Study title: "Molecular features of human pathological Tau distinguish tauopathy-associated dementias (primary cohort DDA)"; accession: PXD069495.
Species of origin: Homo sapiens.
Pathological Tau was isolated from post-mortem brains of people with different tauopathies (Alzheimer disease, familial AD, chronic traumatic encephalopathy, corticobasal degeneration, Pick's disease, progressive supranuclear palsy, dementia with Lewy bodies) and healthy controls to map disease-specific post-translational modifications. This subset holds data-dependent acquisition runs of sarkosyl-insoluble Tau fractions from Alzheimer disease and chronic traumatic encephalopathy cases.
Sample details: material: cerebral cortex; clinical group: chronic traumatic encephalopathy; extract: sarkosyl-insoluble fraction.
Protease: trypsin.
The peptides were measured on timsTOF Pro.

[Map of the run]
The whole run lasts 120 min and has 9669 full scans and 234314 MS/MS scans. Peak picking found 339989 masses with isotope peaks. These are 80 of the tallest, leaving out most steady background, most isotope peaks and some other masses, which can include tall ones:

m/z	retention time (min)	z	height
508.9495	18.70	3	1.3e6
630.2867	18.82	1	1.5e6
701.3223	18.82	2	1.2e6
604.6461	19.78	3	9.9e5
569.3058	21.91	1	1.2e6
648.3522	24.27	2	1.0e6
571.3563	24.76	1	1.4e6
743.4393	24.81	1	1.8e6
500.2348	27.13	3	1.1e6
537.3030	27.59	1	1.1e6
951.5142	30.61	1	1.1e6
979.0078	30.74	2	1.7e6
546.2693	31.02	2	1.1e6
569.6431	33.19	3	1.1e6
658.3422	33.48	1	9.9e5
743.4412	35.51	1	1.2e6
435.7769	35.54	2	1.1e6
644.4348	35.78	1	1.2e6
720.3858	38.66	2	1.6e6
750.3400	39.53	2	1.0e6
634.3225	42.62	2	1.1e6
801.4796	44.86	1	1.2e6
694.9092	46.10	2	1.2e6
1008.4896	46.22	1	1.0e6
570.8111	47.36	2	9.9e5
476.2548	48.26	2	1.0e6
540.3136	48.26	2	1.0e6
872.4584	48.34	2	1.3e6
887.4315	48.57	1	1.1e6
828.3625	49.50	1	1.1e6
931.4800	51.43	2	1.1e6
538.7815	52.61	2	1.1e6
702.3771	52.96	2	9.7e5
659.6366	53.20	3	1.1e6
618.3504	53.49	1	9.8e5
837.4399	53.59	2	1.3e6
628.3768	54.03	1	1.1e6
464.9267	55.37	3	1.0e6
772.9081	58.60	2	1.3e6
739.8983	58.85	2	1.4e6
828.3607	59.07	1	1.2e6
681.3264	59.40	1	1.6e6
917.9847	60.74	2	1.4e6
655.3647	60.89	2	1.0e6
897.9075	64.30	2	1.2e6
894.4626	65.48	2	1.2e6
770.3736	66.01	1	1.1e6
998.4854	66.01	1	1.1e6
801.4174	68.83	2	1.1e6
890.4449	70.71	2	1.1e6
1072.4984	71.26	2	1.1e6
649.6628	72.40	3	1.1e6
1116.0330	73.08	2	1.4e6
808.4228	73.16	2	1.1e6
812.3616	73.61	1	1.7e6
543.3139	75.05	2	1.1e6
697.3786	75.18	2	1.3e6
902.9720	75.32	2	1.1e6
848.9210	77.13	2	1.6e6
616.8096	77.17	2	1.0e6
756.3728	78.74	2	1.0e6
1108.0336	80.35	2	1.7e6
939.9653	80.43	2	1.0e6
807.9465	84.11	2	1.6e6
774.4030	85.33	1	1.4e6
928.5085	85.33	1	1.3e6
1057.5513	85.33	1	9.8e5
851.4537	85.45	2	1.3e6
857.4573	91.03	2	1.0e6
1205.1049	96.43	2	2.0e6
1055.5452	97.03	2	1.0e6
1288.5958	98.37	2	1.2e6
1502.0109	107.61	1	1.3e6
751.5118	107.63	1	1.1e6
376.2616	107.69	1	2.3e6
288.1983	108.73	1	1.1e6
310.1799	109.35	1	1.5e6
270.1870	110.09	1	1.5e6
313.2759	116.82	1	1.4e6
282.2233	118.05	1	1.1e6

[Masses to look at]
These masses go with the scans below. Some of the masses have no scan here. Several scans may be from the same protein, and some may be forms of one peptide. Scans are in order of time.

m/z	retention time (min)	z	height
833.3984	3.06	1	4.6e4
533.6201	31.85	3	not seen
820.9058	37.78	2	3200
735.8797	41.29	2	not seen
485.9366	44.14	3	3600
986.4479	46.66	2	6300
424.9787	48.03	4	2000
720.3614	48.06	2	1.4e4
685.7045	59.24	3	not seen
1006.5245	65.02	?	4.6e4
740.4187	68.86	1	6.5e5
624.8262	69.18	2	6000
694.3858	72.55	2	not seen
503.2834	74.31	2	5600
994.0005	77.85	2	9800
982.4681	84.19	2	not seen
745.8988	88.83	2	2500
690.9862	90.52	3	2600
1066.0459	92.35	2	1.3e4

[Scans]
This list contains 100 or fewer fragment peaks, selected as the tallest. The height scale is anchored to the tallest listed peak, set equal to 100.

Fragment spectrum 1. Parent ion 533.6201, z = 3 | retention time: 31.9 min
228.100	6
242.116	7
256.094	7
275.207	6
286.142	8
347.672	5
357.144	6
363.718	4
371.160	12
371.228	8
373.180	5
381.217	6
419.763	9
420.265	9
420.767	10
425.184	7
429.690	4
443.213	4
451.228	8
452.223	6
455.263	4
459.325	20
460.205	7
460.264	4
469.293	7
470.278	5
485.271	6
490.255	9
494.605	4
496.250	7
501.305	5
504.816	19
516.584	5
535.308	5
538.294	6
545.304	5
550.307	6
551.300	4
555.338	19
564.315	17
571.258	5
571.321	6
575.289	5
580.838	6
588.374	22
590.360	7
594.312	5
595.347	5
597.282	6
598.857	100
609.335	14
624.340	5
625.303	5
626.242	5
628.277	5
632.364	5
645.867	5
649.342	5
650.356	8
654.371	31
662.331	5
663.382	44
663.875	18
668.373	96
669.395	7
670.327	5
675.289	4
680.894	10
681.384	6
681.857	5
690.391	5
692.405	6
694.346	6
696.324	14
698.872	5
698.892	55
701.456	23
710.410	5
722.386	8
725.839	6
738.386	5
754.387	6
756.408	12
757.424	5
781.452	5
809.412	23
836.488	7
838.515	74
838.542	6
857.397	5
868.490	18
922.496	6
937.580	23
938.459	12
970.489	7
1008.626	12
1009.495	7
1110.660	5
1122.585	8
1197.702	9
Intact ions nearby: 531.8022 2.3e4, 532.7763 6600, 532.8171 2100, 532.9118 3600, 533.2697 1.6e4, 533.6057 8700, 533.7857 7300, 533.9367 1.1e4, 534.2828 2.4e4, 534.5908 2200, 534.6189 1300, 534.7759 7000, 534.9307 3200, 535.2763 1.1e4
Best match: SDAESTAVHLEALKK - high, 99%
Source protein: Nesprin-1 (SYNE1, Q8NF91)
Ion assignments: y2 275.207, y4 459.325, y5 588.374, y6 701.456, y7 838.515, y7²⁺ 419.763, y8 937.580, y8²⁺ 469.293, y9 1008.626, y9²⁺ 504.816, y10²⁺ 555.338, y11²⁺ 598.857, y12²⁺ 663.382, y13²⁺ 698.892, y14²⁺ 756.408, y12-H2O²⁺ 654.371, y13-NH3²⁺ 690.391, b3-H2O 256.094, b12-H2O²⁺ 597.282, int(HLEA) 451.228, y7²⁺ iso1 420.265

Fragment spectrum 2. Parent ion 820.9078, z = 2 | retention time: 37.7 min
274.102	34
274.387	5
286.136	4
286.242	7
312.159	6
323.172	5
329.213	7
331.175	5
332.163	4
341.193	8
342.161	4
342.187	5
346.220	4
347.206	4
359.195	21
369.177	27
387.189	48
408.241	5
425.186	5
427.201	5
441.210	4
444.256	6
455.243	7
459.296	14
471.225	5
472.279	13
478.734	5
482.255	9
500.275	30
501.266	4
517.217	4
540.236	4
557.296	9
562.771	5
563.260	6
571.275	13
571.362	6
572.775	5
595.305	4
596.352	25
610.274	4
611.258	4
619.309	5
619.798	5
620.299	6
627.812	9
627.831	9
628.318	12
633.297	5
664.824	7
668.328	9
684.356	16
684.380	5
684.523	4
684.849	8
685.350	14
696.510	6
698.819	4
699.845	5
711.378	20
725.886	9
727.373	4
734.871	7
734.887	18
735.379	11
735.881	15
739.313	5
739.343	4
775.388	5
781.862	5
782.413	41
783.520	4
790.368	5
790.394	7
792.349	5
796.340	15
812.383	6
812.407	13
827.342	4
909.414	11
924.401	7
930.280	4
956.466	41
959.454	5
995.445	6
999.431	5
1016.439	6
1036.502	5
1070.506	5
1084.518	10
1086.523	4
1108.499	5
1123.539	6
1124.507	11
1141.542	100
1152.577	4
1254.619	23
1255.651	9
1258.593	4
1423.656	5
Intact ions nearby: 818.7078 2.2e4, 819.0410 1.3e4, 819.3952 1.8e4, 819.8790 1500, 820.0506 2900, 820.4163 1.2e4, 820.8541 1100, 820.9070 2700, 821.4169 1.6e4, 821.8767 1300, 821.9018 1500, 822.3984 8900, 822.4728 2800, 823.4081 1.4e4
Best match: GDTLIGQC(pam)ADHLQAK - high, 99%
Source protein: Nesprin-1 (SYNE1, Q8NF91)
Ion assignments: y4 459.296, y5 596.352, y6 711.378, y7 782.413, y8 956.466, y8²⁺ 478.734, y9 1084.518, y10 1141.542, y10²⁺ 571.275, y11 1254.619, y11²⁺ 627.812, y12²⁺ 684.356, y13²⁺ 734.887, b3 274.102, b4 387.189, b5 500.275, b6 557.296, b7 685.350, b13 1423.656, y10-H2O 1123.539, y10-NH3 1124.507, y10-NH3²⁺ 562.771, y11-NH3²⁺ 619.309, y13-H2O²⁺ 725.886, b4-H2O 369.177, b5-H2O 482.255, b7-NH3 668.328, b14-NH3²⁺ 739.343, a4 359.195, a5 472.279, precursor-NH3²⁺ 812.383, y11²⁺ iso1 628.318

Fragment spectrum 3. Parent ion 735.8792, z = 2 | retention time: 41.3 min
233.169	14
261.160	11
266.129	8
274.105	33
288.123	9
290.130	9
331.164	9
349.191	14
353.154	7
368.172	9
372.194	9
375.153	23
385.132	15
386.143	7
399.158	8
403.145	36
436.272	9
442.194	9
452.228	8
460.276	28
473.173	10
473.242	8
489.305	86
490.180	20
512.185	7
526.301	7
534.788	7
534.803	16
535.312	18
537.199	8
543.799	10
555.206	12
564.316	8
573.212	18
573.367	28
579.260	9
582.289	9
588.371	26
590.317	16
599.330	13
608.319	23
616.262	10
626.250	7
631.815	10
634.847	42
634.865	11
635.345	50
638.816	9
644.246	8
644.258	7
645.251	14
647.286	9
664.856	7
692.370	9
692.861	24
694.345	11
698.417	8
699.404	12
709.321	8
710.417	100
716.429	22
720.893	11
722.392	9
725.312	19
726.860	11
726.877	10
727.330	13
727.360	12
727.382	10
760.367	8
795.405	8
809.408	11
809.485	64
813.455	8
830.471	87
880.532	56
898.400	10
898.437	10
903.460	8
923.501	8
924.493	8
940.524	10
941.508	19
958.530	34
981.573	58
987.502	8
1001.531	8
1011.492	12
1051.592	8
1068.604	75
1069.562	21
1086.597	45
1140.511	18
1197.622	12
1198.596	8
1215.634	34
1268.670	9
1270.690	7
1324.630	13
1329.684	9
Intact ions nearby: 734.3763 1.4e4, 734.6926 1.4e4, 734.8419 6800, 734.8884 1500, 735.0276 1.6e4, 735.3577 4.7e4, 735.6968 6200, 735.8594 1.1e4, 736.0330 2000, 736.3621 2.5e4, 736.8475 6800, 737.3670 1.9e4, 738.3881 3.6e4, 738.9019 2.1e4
Against scan 1, the neutral mass is about 128.09 Da lighter. Moved by the same mass: scan 1's y5 to 460.276 (y4 here), y6 to 573.367 (y5 here), y7 to 710.417 (y6 here), y8 to 809.485 (y7 here), y9 to 880.532 (y8 here).
Best match: SDAESTAVHLEALK - high, 99%
Source protein: Nesprin-1 (SYNE1, Q8NF91)
Ion assignments: y4 460.276, y5 573.367, y6 710.417, y7 809.485, y8 880.532, y9 981.573, y10 1068.604, y10²⁺ 534.803, y11²⁺ 599.330, y12 1268.670, y12²⁺ 634.847, y13²⁺ 692.370, b3 274.105, b4 403.145, b5 490.180, b9 898.400, b10 1011.492, b11 1140.511, b13 1324.630, y10-NH3 1051.592, y10-NH3²⁺ 526.301, y11-H2O²⁺ 590.317, b4-H2O 385.132, b6-H2O 573.212, b7-H2O 644.246, a4 375.153, precursor-H2O²⁺ 726.877, precursor-NH3²⁺ 727.360, y12²⁺ iso1 635.345, precursor-H2O²⁺ iso1 727.382

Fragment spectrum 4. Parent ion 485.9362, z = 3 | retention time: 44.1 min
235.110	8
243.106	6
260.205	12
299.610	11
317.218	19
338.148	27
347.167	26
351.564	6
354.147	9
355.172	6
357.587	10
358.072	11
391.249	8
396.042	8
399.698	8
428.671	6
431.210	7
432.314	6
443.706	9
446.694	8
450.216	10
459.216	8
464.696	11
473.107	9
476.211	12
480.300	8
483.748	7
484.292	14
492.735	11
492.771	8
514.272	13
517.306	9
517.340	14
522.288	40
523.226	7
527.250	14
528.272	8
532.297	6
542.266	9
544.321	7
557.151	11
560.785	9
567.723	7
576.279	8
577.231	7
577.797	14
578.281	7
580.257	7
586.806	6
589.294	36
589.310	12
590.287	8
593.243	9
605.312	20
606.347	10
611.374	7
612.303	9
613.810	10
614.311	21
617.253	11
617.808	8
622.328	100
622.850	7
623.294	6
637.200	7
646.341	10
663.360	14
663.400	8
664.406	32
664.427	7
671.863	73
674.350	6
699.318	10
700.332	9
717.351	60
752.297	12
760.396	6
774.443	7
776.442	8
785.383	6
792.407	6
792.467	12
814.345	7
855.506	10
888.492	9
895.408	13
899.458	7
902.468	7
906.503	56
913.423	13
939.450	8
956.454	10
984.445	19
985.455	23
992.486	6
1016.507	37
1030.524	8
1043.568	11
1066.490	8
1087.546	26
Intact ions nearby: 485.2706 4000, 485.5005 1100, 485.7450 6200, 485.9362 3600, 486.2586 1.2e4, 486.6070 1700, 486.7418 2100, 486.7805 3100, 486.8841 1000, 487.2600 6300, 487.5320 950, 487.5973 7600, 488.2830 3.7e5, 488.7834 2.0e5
Best match: IVAEHNQFSLGIK - high, 99%
Source protein: Nesprin-1 (SYNE1, Q8NF91)
Ion assignments: y3 317.218, y5 517.340, y6 664.406, y7 792.467, y8 906.503, y9 1043.568, y9²⁺ 522.288, y10²⁺ 586.806, y11²⁺ 622.328, y12²⁺ 671.863, b7 792.407, y7-H2O 774.443, y8-H2O 888.492, y10-H2O²⁺ 577.797, y11-NH3²⁺ 613.810, b5-H2O 532.297, b6-H2O 646.341, b11-NH3²⁺ 590.287, int(AEH) 338.148

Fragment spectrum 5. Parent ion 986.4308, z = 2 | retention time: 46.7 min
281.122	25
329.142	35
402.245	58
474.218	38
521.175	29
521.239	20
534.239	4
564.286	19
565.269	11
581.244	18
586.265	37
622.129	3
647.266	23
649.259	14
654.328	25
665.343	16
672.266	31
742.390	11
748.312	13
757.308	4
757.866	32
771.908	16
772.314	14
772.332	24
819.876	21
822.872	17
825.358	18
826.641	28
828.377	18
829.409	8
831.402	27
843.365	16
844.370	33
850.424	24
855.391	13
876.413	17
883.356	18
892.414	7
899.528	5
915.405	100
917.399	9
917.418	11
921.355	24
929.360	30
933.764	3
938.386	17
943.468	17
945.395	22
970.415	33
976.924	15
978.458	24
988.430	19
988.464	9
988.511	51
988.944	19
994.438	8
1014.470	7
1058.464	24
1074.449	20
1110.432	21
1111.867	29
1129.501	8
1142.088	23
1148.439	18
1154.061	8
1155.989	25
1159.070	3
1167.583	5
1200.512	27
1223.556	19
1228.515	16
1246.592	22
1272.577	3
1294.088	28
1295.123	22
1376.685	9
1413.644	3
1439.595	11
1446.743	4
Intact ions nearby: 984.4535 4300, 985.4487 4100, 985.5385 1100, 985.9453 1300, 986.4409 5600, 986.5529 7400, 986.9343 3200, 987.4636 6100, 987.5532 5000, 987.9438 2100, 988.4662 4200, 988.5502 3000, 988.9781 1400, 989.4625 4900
Best match: AEQWADAADVSGPDDEPAK - fairly high, 90%
Source protein: Signal-induced proliferation-associated 1-like protein 2 (SIPA1L2, Q9P2F8)
Ion assignments: y8 828.377, y9 915.405, y10 1014.470, y11 1129.501, b3 329.142, b5 586.265, b7 772.332, b8 843.365, b8-H2O 825.358

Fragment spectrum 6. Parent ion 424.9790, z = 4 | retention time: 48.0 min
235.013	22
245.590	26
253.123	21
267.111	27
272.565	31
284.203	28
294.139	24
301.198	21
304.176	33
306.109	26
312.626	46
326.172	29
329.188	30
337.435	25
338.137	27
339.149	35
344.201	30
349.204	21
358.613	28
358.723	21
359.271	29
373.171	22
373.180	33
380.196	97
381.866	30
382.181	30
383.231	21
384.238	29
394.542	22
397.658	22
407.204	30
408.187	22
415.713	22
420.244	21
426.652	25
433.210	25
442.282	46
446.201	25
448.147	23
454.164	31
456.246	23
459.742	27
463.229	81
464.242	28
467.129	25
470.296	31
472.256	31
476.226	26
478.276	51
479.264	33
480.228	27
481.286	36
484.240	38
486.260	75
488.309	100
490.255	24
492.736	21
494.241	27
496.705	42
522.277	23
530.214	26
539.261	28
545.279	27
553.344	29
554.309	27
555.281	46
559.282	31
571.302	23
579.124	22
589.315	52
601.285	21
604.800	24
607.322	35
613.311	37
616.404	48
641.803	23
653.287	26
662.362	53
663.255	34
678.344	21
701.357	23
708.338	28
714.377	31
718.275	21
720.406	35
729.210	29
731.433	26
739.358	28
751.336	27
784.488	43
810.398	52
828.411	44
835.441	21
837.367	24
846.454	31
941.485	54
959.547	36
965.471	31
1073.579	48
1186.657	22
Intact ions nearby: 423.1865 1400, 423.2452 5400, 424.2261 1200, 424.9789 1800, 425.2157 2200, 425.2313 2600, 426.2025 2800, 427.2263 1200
Best match: MIEHLNLDDKELVK - fairly high, 90%
Source protein: Nesprin-1 (SYNE1, Q8NF91)
Ion assignments: y3 359.271, y4 488.309, y5 616.404, y6 731.433, y7 846.454, y8 959.547, y9 1073.579, y10 1186.657, y11²⁺ 662.362, y4-H2O 470.296

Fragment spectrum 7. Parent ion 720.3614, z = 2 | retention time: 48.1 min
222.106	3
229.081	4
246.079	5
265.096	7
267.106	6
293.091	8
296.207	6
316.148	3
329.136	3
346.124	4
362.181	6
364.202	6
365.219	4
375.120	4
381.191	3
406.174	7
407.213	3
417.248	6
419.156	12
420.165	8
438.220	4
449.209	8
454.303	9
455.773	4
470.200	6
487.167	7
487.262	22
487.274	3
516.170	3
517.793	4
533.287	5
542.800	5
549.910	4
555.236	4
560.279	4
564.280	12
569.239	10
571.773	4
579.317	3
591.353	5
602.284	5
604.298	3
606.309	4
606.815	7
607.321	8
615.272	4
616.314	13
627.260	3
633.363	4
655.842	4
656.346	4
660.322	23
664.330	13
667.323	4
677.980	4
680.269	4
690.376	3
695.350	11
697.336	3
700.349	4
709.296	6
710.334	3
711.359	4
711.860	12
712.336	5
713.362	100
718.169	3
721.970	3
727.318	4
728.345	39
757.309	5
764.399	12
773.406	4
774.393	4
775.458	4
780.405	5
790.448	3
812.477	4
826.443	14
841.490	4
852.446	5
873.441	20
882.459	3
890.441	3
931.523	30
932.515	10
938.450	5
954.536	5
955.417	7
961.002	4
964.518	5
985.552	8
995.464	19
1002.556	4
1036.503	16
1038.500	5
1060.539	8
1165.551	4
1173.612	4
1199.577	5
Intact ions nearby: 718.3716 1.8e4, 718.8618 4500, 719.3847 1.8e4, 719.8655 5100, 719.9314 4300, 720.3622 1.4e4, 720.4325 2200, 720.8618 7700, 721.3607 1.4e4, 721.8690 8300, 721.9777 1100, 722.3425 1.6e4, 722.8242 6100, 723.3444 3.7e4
Best match: EHIC(pam)LLPDDVSK - fairly high, 90%
Source protein: Nesprin-1 (SYNE1, Q8NF91)
Ion assignments: y6 660.322, y7 773.406, y9 1060.539, y10 1173.612, y11²⁺ 655.842, b2 267.106, b5 667.323, b6 780.405, b3-H2O 362.181, precursor-H2O²⁺ 711.359, precursor-NH3²⁺ 711.860, y11²⁺ iso1 656.346

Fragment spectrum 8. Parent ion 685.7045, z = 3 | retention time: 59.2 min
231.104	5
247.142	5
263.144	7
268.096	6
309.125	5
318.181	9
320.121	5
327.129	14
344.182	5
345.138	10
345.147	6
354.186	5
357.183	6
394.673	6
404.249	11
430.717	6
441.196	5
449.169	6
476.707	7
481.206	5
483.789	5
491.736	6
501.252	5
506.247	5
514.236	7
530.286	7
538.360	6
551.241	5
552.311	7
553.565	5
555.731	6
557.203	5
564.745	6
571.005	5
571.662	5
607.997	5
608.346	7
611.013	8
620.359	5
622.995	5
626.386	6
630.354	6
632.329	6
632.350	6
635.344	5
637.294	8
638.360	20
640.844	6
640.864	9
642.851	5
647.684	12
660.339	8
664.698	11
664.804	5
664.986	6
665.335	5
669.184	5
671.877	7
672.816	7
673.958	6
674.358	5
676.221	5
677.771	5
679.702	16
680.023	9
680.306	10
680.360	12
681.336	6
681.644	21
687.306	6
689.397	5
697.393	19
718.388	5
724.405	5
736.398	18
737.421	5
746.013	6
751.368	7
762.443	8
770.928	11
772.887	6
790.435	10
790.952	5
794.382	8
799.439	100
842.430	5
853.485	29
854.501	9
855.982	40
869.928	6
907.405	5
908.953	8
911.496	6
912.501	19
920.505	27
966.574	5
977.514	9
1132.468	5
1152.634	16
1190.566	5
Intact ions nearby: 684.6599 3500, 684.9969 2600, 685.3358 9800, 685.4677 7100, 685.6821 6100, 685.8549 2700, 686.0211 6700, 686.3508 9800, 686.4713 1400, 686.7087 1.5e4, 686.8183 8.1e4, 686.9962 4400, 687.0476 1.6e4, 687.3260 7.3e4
Best match: NTEIGFLQDALSKPHGTVK - high, 99%
Source protein: Aspartate--tRNA ligase, mitochondrial (DARS2, Q6PI48)
Ion assignments: y4 404.249, y6 638.360, y8 853.485, y9 966.574, y9²⁺ 483.789, y11 1152.634, y12²⁺ 640.844, y13²⁺ 697.393, y14²⁺ 770.928, y15²⁺ 799.439, y16²⁺ 855.982, y17²⁺ 920.505, y18³⁺ 647.684, b3 345.138, y6-H2O 620.359, y12-NH3²⁺ 632.329, y15-H2O²⁺ 790.435, y17-H2O²⁺ 911.496, b3-H2O 327.129, b4-NH3 441.196, precursor-H2O³⁺ 679.702, precursor-NH3³⁺ 680.023, int(IGF) 318.181, int(TEI) 344.182, precursor-NH3³⁺ iso1 680.360

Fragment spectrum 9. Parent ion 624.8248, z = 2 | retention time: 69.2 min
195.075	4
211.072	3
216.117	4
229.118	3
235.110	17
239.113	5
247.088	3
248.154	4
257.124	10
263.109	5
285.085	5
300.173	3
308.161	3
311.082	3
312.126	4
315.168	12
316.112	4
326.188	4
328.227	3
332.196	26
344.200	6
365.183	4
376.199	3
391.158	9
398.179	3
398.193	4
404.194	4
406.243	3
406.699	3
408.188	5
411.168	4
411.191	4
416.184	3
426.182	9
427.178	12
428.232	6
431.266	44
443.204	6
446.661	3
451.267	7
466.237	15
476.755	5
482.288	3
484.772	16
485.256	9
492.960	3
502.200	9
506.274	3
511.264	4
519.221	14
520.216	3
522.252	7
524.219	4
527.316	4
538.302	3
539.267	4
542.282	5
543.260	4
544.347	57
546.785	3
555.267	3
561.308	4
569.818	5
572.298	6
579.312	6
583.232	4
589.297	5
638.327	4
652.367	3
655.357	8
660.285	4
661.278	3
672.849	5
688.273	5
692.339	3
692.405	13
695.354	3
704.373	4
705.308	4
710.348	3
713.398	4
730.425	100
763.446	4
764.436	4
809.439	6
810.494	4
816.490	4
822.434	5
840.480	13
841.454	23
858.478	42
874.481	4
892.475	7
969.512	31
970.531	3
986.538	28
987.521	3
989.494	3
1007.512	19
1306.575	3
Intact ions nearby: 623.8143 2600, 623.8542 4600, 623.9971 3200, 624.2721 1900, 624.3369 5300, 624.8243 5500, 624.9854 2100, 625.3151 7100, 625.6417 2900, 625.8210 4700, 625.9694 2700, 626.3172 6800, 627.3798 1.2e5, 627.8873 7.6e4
Best match: DFQQWLVNAK - high, 99%
Source protein: Nesprin-1 (SYNE1, Q8NF91)
Ion assignments: y3 332.196, y4 431.266, y5 544.347, y6 730.425, y7 858.478, y8 986.538, b3 391.158, b4 519.221, b5 705.308, y3-NH3 315.168, y5-NH3 527.316, y6-NH3 713.398, y7-NH3 841.454, y8-NH3 969.512, y8-NH3²⁺ 485.256, b4-NH3 502.200, b5-NH3 688.273, a2 235.110, int(QQ) 257.124, int(WL) 300.173, int(FQQ) 404.194, int(QWL) 428.232, int(QQW) 443.204

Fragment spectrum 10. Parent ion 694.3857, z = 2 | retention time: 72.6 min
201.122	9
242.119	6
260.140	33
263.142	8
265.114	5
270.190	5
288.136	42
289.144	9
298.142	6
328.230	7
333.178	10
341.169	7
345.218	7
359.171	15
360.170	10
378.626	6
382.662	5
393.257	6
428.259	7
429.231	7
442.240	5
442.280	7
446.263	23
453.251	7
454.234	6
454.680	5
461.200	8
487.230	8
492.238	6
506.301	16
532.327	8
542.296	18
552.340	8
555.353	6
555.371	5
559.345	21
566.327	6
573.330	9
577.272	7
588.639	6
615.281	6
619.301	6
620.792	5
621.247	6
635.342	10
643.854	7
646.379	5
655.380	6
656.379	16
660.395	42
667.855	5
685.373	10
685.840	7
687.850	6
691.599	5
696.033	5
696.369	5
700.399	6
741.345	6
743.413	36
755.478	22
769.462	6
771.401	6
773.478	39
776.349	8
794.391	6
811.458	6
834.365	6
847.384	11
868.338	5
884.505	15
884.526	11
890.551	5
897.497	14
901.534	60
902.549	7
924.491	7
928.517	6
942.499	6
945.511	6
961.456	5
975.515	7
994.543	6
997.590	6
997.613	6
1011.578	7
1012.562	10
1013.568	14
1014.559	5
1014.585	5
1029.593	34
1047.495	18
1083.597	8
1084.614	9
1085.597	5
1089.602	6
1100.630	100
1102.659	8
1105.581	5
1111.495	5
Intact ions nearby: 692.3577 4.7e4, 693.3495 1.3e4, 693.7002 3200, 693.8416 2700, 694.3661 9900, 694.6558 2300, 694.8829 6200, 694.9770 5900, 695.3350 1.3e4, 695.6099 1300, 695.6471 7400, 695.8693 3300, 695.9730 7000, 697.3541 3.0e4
Best match: TWAQQLTLLEGK - high, 99%
Source protein: Nesprin-1 (SYNE1, Q8NF91)
Ion assignments: y3 333.178, y4 446.263, y5 559.345, y6 660.395, y7 773.478, y8 901.534, y9 1029.593, y10 1100.630, y11²⁺ 643.854, b2 288.136, b3 359.171, b4 487.230, b5 615.281, b8 942.499, y4-NH3 429.231, y7-H2O 755.478, y8-NH3 884.505, y9-H2O 1011.578, y9-NH3 1012.562, y9-H2O²⁺ 506.301, y10-NH3 1083.597, y10-NH3²⁺ 542.296, y11-NH3²⁺ 635.342, b8-H2O 924.491, a2 260.140, precursor-H2O²⁺ 685.373

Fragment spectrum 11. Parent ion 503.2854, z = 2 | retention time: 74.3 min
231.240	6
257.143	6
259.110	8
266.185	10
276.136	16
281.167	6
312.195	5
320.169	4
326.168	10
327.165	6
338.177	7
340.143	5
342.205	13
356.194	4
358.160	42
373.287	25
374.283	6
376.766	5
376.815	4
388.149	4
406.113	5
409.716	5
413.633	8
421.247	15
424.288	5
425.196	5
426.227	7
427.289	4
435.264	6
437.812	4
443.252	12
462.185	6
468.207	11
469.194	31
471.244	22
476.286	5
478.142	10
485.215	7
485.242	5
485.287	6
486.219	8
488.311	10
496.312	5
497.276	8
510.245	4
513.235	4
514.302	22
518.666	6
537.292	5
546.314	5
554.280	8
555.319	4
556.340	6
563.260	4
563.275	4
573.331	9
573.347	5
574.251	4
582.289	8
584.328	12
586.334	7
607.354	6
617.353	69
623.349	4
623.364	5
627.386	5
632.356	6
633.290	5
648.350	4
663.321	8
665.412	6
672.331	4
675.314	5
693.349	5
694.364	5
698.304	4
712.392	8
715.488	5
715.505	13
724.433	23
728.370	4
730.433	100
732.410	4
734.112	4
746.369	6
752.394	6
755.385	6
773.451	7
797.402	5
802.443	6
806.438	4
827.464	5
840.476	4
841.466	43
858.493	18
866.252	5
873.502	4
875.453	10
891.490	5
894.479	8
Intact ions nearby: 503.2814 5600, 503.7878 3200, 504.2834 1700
Best match: FQLEDLIK - high, 99%
Source protein: Nesprin-1 (SYNE1, Q8NF91)
Ion assignments: y3 373.287, y4 488.311, y5 617.353, y6 730.433, y7 858.493, b2 276.136, b5 633.290, b6 746.369, y7-H2O 840.476, y7-NH3 841.466, b2-NH3 259.110, b6-H2O 728.370, int(DLI) 342.205, int(LED) 358.160, int(LEDL) 471.244, int(QLED) 486.219

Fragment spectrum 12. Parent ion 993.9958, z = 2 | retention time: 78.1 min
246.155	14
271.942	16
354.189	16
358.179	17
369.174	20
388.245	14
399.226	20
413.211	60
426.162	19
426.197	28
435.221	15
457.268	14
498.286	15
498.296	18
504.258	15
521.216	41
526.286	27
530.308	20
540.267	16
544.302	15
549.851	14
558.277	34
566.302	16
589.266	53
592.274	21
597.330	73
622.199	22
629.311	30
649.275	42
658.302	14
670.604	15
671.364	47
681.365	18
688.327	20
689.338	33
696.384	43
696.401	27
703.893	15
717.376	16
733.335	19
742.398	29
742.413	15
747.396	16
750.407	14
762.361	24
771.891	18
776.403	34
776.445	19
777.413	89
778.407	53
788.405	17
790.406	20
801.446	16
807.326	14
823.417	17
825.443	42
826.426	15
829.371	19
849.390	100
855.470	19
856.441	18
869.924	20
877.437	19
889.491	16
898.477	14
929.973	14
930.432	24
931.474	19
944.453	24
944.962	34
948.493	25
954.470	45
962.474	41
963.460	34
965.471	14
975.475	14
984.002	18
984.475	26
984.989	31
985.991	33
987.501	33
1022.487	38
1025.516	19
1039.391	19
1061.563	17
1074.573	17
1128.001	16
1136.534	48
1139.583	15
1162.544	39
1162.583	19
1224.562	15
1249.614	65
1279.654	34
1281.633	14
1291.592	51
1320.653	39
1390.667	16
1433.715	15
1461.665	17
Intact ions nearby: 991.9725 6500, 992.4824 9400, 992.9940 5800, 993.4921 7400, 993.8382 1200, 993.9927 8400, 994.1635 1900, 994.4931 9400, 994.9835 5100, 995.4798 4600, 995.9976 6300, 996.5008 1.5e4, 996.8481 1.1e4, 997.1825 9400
Best match: VPTDLAVEEALSLQDGC(pam)R - high, 99%
Source protein: Nesprin-1 (SYNE1, Q8NF91)
Ion assignments: y4 521.216, y5 649.275, y6 762.361, y7 849.390, y8 962.474, y10 1162.544, y11 1291.592, y12 1390.667, y17²⁺ 944.453, b4 413.211, b5 526.286, b6 597.330, b7 696.401, b8 825.443, b9 954.470, b10 1025.516, a5 498.296, precursor-H2O²⁺ 984.989, int(DLAV) 399.226, y17²⁺ iso1 944.962

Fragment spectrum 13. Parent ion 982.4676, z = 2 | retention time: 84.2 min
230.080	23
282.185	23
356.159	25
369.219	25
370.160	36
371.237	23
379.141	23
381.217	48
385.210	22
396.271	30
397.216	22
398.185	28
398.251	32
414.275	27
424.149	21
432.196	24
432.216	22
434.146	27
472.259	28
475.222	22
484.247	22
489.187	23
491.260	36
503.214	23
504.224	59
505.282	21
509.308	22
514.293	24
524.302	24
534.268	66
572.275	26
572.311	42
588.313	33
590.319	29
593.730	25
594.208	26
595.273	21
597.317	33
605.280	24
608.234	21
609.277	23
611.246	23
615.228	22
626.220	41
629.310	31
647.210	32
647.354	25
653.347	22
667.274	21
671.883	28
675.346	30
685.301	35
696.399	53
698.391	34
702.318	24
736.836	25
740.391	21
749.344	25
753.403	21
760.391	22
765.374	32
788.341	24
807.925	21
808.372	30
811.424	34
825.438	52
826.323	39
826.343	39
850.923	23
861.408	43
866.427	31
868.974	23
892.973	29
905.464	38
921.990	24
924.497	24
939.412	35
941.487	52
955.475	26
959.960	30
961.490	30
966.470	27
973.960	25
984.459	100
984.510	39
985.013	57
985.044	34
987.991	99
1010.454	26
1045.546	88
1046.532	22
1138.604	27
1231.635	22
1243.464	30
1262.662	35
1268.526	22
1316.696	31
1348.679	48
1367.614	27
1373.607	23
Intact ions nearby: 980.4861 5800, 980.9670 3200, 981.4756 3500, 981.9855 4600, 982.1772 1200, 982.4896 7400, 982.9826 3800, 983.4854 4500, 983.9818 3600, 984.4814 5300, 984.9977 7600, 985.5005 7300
Best match: VPTDLAVEEALSLQDGC(triox)R - very low, 35%
Source protein: Nesprin-1 (SYNE1, Q8NF91), if the peptide is right
Ion assignments: y5 626.220, y7 826.343, y8 939.412, y9 1010.454, y11 1268.526, y12 1367.614, b6 597.317, b7 696.399, b8 825.438, b11 1138.604, precursor-NH3²⁺ 973.960

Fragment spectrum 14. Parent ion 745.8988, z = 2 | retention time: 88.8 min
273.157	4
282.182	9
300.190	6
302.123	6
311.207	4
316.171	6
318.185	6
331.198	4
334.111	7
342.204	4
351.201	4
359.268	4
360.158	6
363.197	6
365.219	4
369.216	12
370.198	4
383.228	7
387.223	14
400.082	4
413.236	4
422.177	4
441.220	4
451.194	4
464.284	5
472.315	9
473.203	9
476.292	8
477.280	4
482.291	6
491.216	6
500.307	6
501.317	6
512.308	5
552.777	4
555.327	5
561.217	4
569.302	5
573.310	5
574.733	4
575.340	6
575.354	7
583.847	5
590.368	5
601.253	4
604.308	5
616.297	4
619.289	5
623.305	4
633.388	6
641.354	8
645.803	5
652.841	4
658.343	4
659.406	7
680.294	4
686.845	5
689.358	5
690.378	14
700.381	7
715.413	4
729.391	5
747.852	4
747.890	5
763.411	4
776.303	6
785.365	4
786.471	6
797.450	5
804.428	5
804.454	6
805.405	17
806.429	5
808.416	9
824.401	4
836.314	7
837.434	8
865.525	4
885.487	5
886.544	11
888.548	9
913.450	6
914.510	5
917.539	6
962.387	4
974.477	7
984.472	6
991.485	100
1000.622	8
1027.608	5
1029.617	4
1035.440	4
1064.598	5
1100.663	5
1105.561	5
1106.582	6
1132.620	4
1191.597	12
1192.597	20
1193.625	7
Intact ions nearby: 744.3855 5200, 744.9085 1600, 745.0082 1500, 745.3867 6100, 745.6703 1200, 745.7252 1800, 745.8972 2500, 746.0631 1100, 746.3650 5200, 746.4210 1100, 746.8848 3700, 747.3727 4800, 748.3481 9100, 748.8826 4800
Best match: VSLSIWDDVLSTR - high, 99%
Source protein: Nesprin-1 (SYNE1, Q8NF91)
Ion assignments: y3 363.197, y5 575.354, y6 690.378, y7 805.405, y8 991.485, y9²⁺ 552.777, y10 1191.597, y11²⁺ 652.841, b3 300.190, b4 387.223, b5 500.307, b3-H2O 282.182, b4-H2O 369.216, b5-H2O 482.291, a5 472.315

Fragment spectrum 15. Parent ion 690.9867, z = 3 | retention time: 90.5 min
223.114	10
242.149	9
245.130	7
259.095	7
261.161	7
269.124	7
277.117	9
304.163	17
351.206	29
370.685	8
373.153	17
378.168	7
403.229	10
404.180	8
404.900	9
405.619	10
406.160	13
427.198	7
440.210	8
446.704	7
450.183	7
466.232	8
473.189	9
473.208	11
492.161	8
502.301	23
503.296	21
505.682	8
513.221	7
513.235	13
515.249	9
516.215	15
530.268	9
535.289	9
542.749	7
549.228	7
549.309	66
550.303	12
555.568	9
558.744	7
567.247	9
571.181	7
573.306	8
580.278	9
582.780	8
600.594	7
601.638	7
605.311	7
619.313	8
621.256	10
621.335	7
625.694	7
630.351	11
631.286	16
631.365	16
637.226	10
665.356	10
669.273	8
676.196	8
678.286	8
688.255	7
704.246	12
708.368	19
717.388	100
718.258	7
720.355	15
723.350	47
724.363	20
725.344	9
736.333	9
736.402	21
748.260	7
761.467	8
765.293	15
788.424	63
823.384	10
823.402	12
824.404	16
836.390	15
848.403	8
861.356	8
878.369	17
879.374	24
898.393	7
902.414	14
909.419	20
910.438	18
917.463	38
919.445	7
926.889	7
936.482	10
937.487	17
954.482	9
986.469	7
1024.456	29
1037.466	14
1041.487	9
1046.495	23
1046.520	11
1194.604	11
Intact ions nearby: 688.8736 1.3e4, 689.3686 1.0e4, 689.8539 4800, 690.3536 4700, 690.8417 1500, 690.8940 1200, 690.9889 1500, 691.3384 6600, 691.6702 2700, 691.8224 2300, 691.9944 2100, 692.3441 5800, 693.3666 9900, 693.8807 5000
Best match: AEDC(pam)FQLFEEASQVVER - high, 99%
Source protein: Nesprin-1 (SYNE1, Q8NF91)
Ion assignments: y2 304.163, y3 403.229, y4 502.301, y5 630.351, y6 717.388, y7 788.424, y8 917.463, y9 1046.520, b5 637.226, b6 765.293, b7 878.369, y9-NH3²⁺ 515.249, b6-NH3 748.260, b7-NH3 861.356, int(FEE) 406.160, int(C(pam)FQ) 450.183

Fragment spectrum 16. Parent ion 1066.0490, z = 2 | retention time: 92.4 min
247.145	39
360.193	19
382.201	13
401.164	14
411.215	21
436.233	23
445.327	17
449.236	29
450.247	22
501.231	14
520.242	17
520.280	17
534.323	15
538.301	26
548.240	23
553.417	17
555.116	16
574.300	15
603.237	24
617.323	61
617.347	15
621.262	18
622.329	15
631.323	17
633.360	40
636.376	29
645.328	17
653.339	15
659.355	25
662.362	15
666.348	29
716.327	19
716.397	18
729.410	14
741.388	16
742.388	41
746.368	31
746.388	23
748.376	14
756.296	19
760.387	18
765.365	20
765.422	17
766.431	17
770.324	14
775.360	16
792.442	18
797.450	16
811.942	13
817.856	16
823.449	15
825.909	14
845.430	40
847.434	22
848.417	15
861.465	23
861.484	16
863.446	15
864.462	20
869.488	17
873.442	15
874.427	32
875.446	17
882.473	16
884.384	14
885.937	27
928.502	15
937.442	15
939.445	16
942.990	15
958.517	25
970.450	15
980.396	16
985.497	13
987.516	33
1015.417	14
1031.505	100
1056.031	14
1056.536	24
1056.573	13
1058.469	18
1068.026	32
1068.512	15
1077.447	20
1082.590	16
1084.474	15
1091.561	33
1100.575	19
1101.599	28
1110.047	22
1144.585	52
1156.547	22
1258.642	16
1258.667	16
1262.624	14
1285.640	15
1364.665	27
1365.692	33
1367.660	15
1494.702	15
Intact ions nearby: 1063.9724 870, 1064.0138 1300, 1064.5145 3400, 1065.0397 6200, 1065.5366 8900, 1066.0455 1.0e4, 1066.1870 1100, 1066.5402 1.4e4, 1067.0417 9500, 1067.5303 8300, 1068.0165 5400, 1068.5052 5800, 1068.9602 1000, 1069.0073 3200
Best match: DFDGLVQVIIPQDESAASVK - very low, 30%
Source protein: Aspartate--tRNA ligase, mitochondrial (DARS2, Q6PI48), if the peptide is right
Ion assignments: y10 1031.505, y11 1144.585, y15²⁺ 792.442, b5 548.240, b7 775.360, b8 874.427, b9 987.516, b10-H2O 1082.590, a5 520.242
Likely also present: VFLIYEGYEGLVEGGENIK/2 at m/z 1065.04, with b2 247.145, y6 617.323, b5 636.376, y7 746.368, b6 765.422, y9 958.517, y13 1364.665

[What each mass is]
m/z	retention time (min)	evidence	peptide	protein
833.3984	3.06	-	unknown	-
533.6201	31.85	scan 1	SDAESTAVHLEALKK	SYNE1
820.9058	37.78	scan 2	GDTLIGQC(pam)ADHLQAK	SYNE1
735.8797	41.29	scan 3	SDAESTAVHLEALK	SYNE1
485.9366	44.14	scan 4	IVAEHNQFSLGIK	SYNE1
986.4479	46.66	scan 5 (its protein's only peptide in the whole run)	AEQWADAADVSGPDDEPAK	SIPA1L2 (rests on one peptide)
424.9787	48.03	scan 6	MIEHLNLDDKELVK	SYNE1
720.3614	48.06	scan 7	EHIC(pam)LLPDDVSK	SYNE1
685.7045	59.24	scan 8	NTEIGFLQDALSKPHGTVK	DARS2
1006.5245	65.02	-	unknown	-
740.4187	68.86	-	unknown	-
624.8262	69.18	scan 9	DFQQWLVNAK	SYNE1
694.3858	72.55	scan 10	TWAQQLTLLEGK	SYNE1
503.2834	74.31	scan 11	FQLEDLIK	SYNE1
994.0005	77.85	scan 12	VPTDLAVEEALSLQDGC(pam)R	SYNE1
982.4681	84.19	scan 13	VPTDLAVEEALSLQDGC(triox)R (only a guess)	SYNE1, if the peptide is right
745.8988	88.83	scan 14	VSLSIWDDVLSTR	SYNE1
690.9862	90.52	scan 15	AEDC(pam)FQLFEEASQVVER	SYNE1
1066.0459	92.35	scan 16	DFDGLVQVIIPQDESAASVK (only a guess)	DARS2, if the peptide is right

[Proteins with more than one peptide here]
- Scans 1, 2, 3, 4, 6, 7, 9, 10, 11, 12, 14 and 15: 12 peptides of Nesprin-1 (SYNE1, Q8NF91). These scans cover residues 1846-1862, 2194-2206, 2978-2989, 3075-3084, 3278-3290, 3987-4001, 4266-4280, 4302-4315, 4326-4333, 4480-4491 and 4700-4717 of its 8797 residues. Scan 13 may belong here too.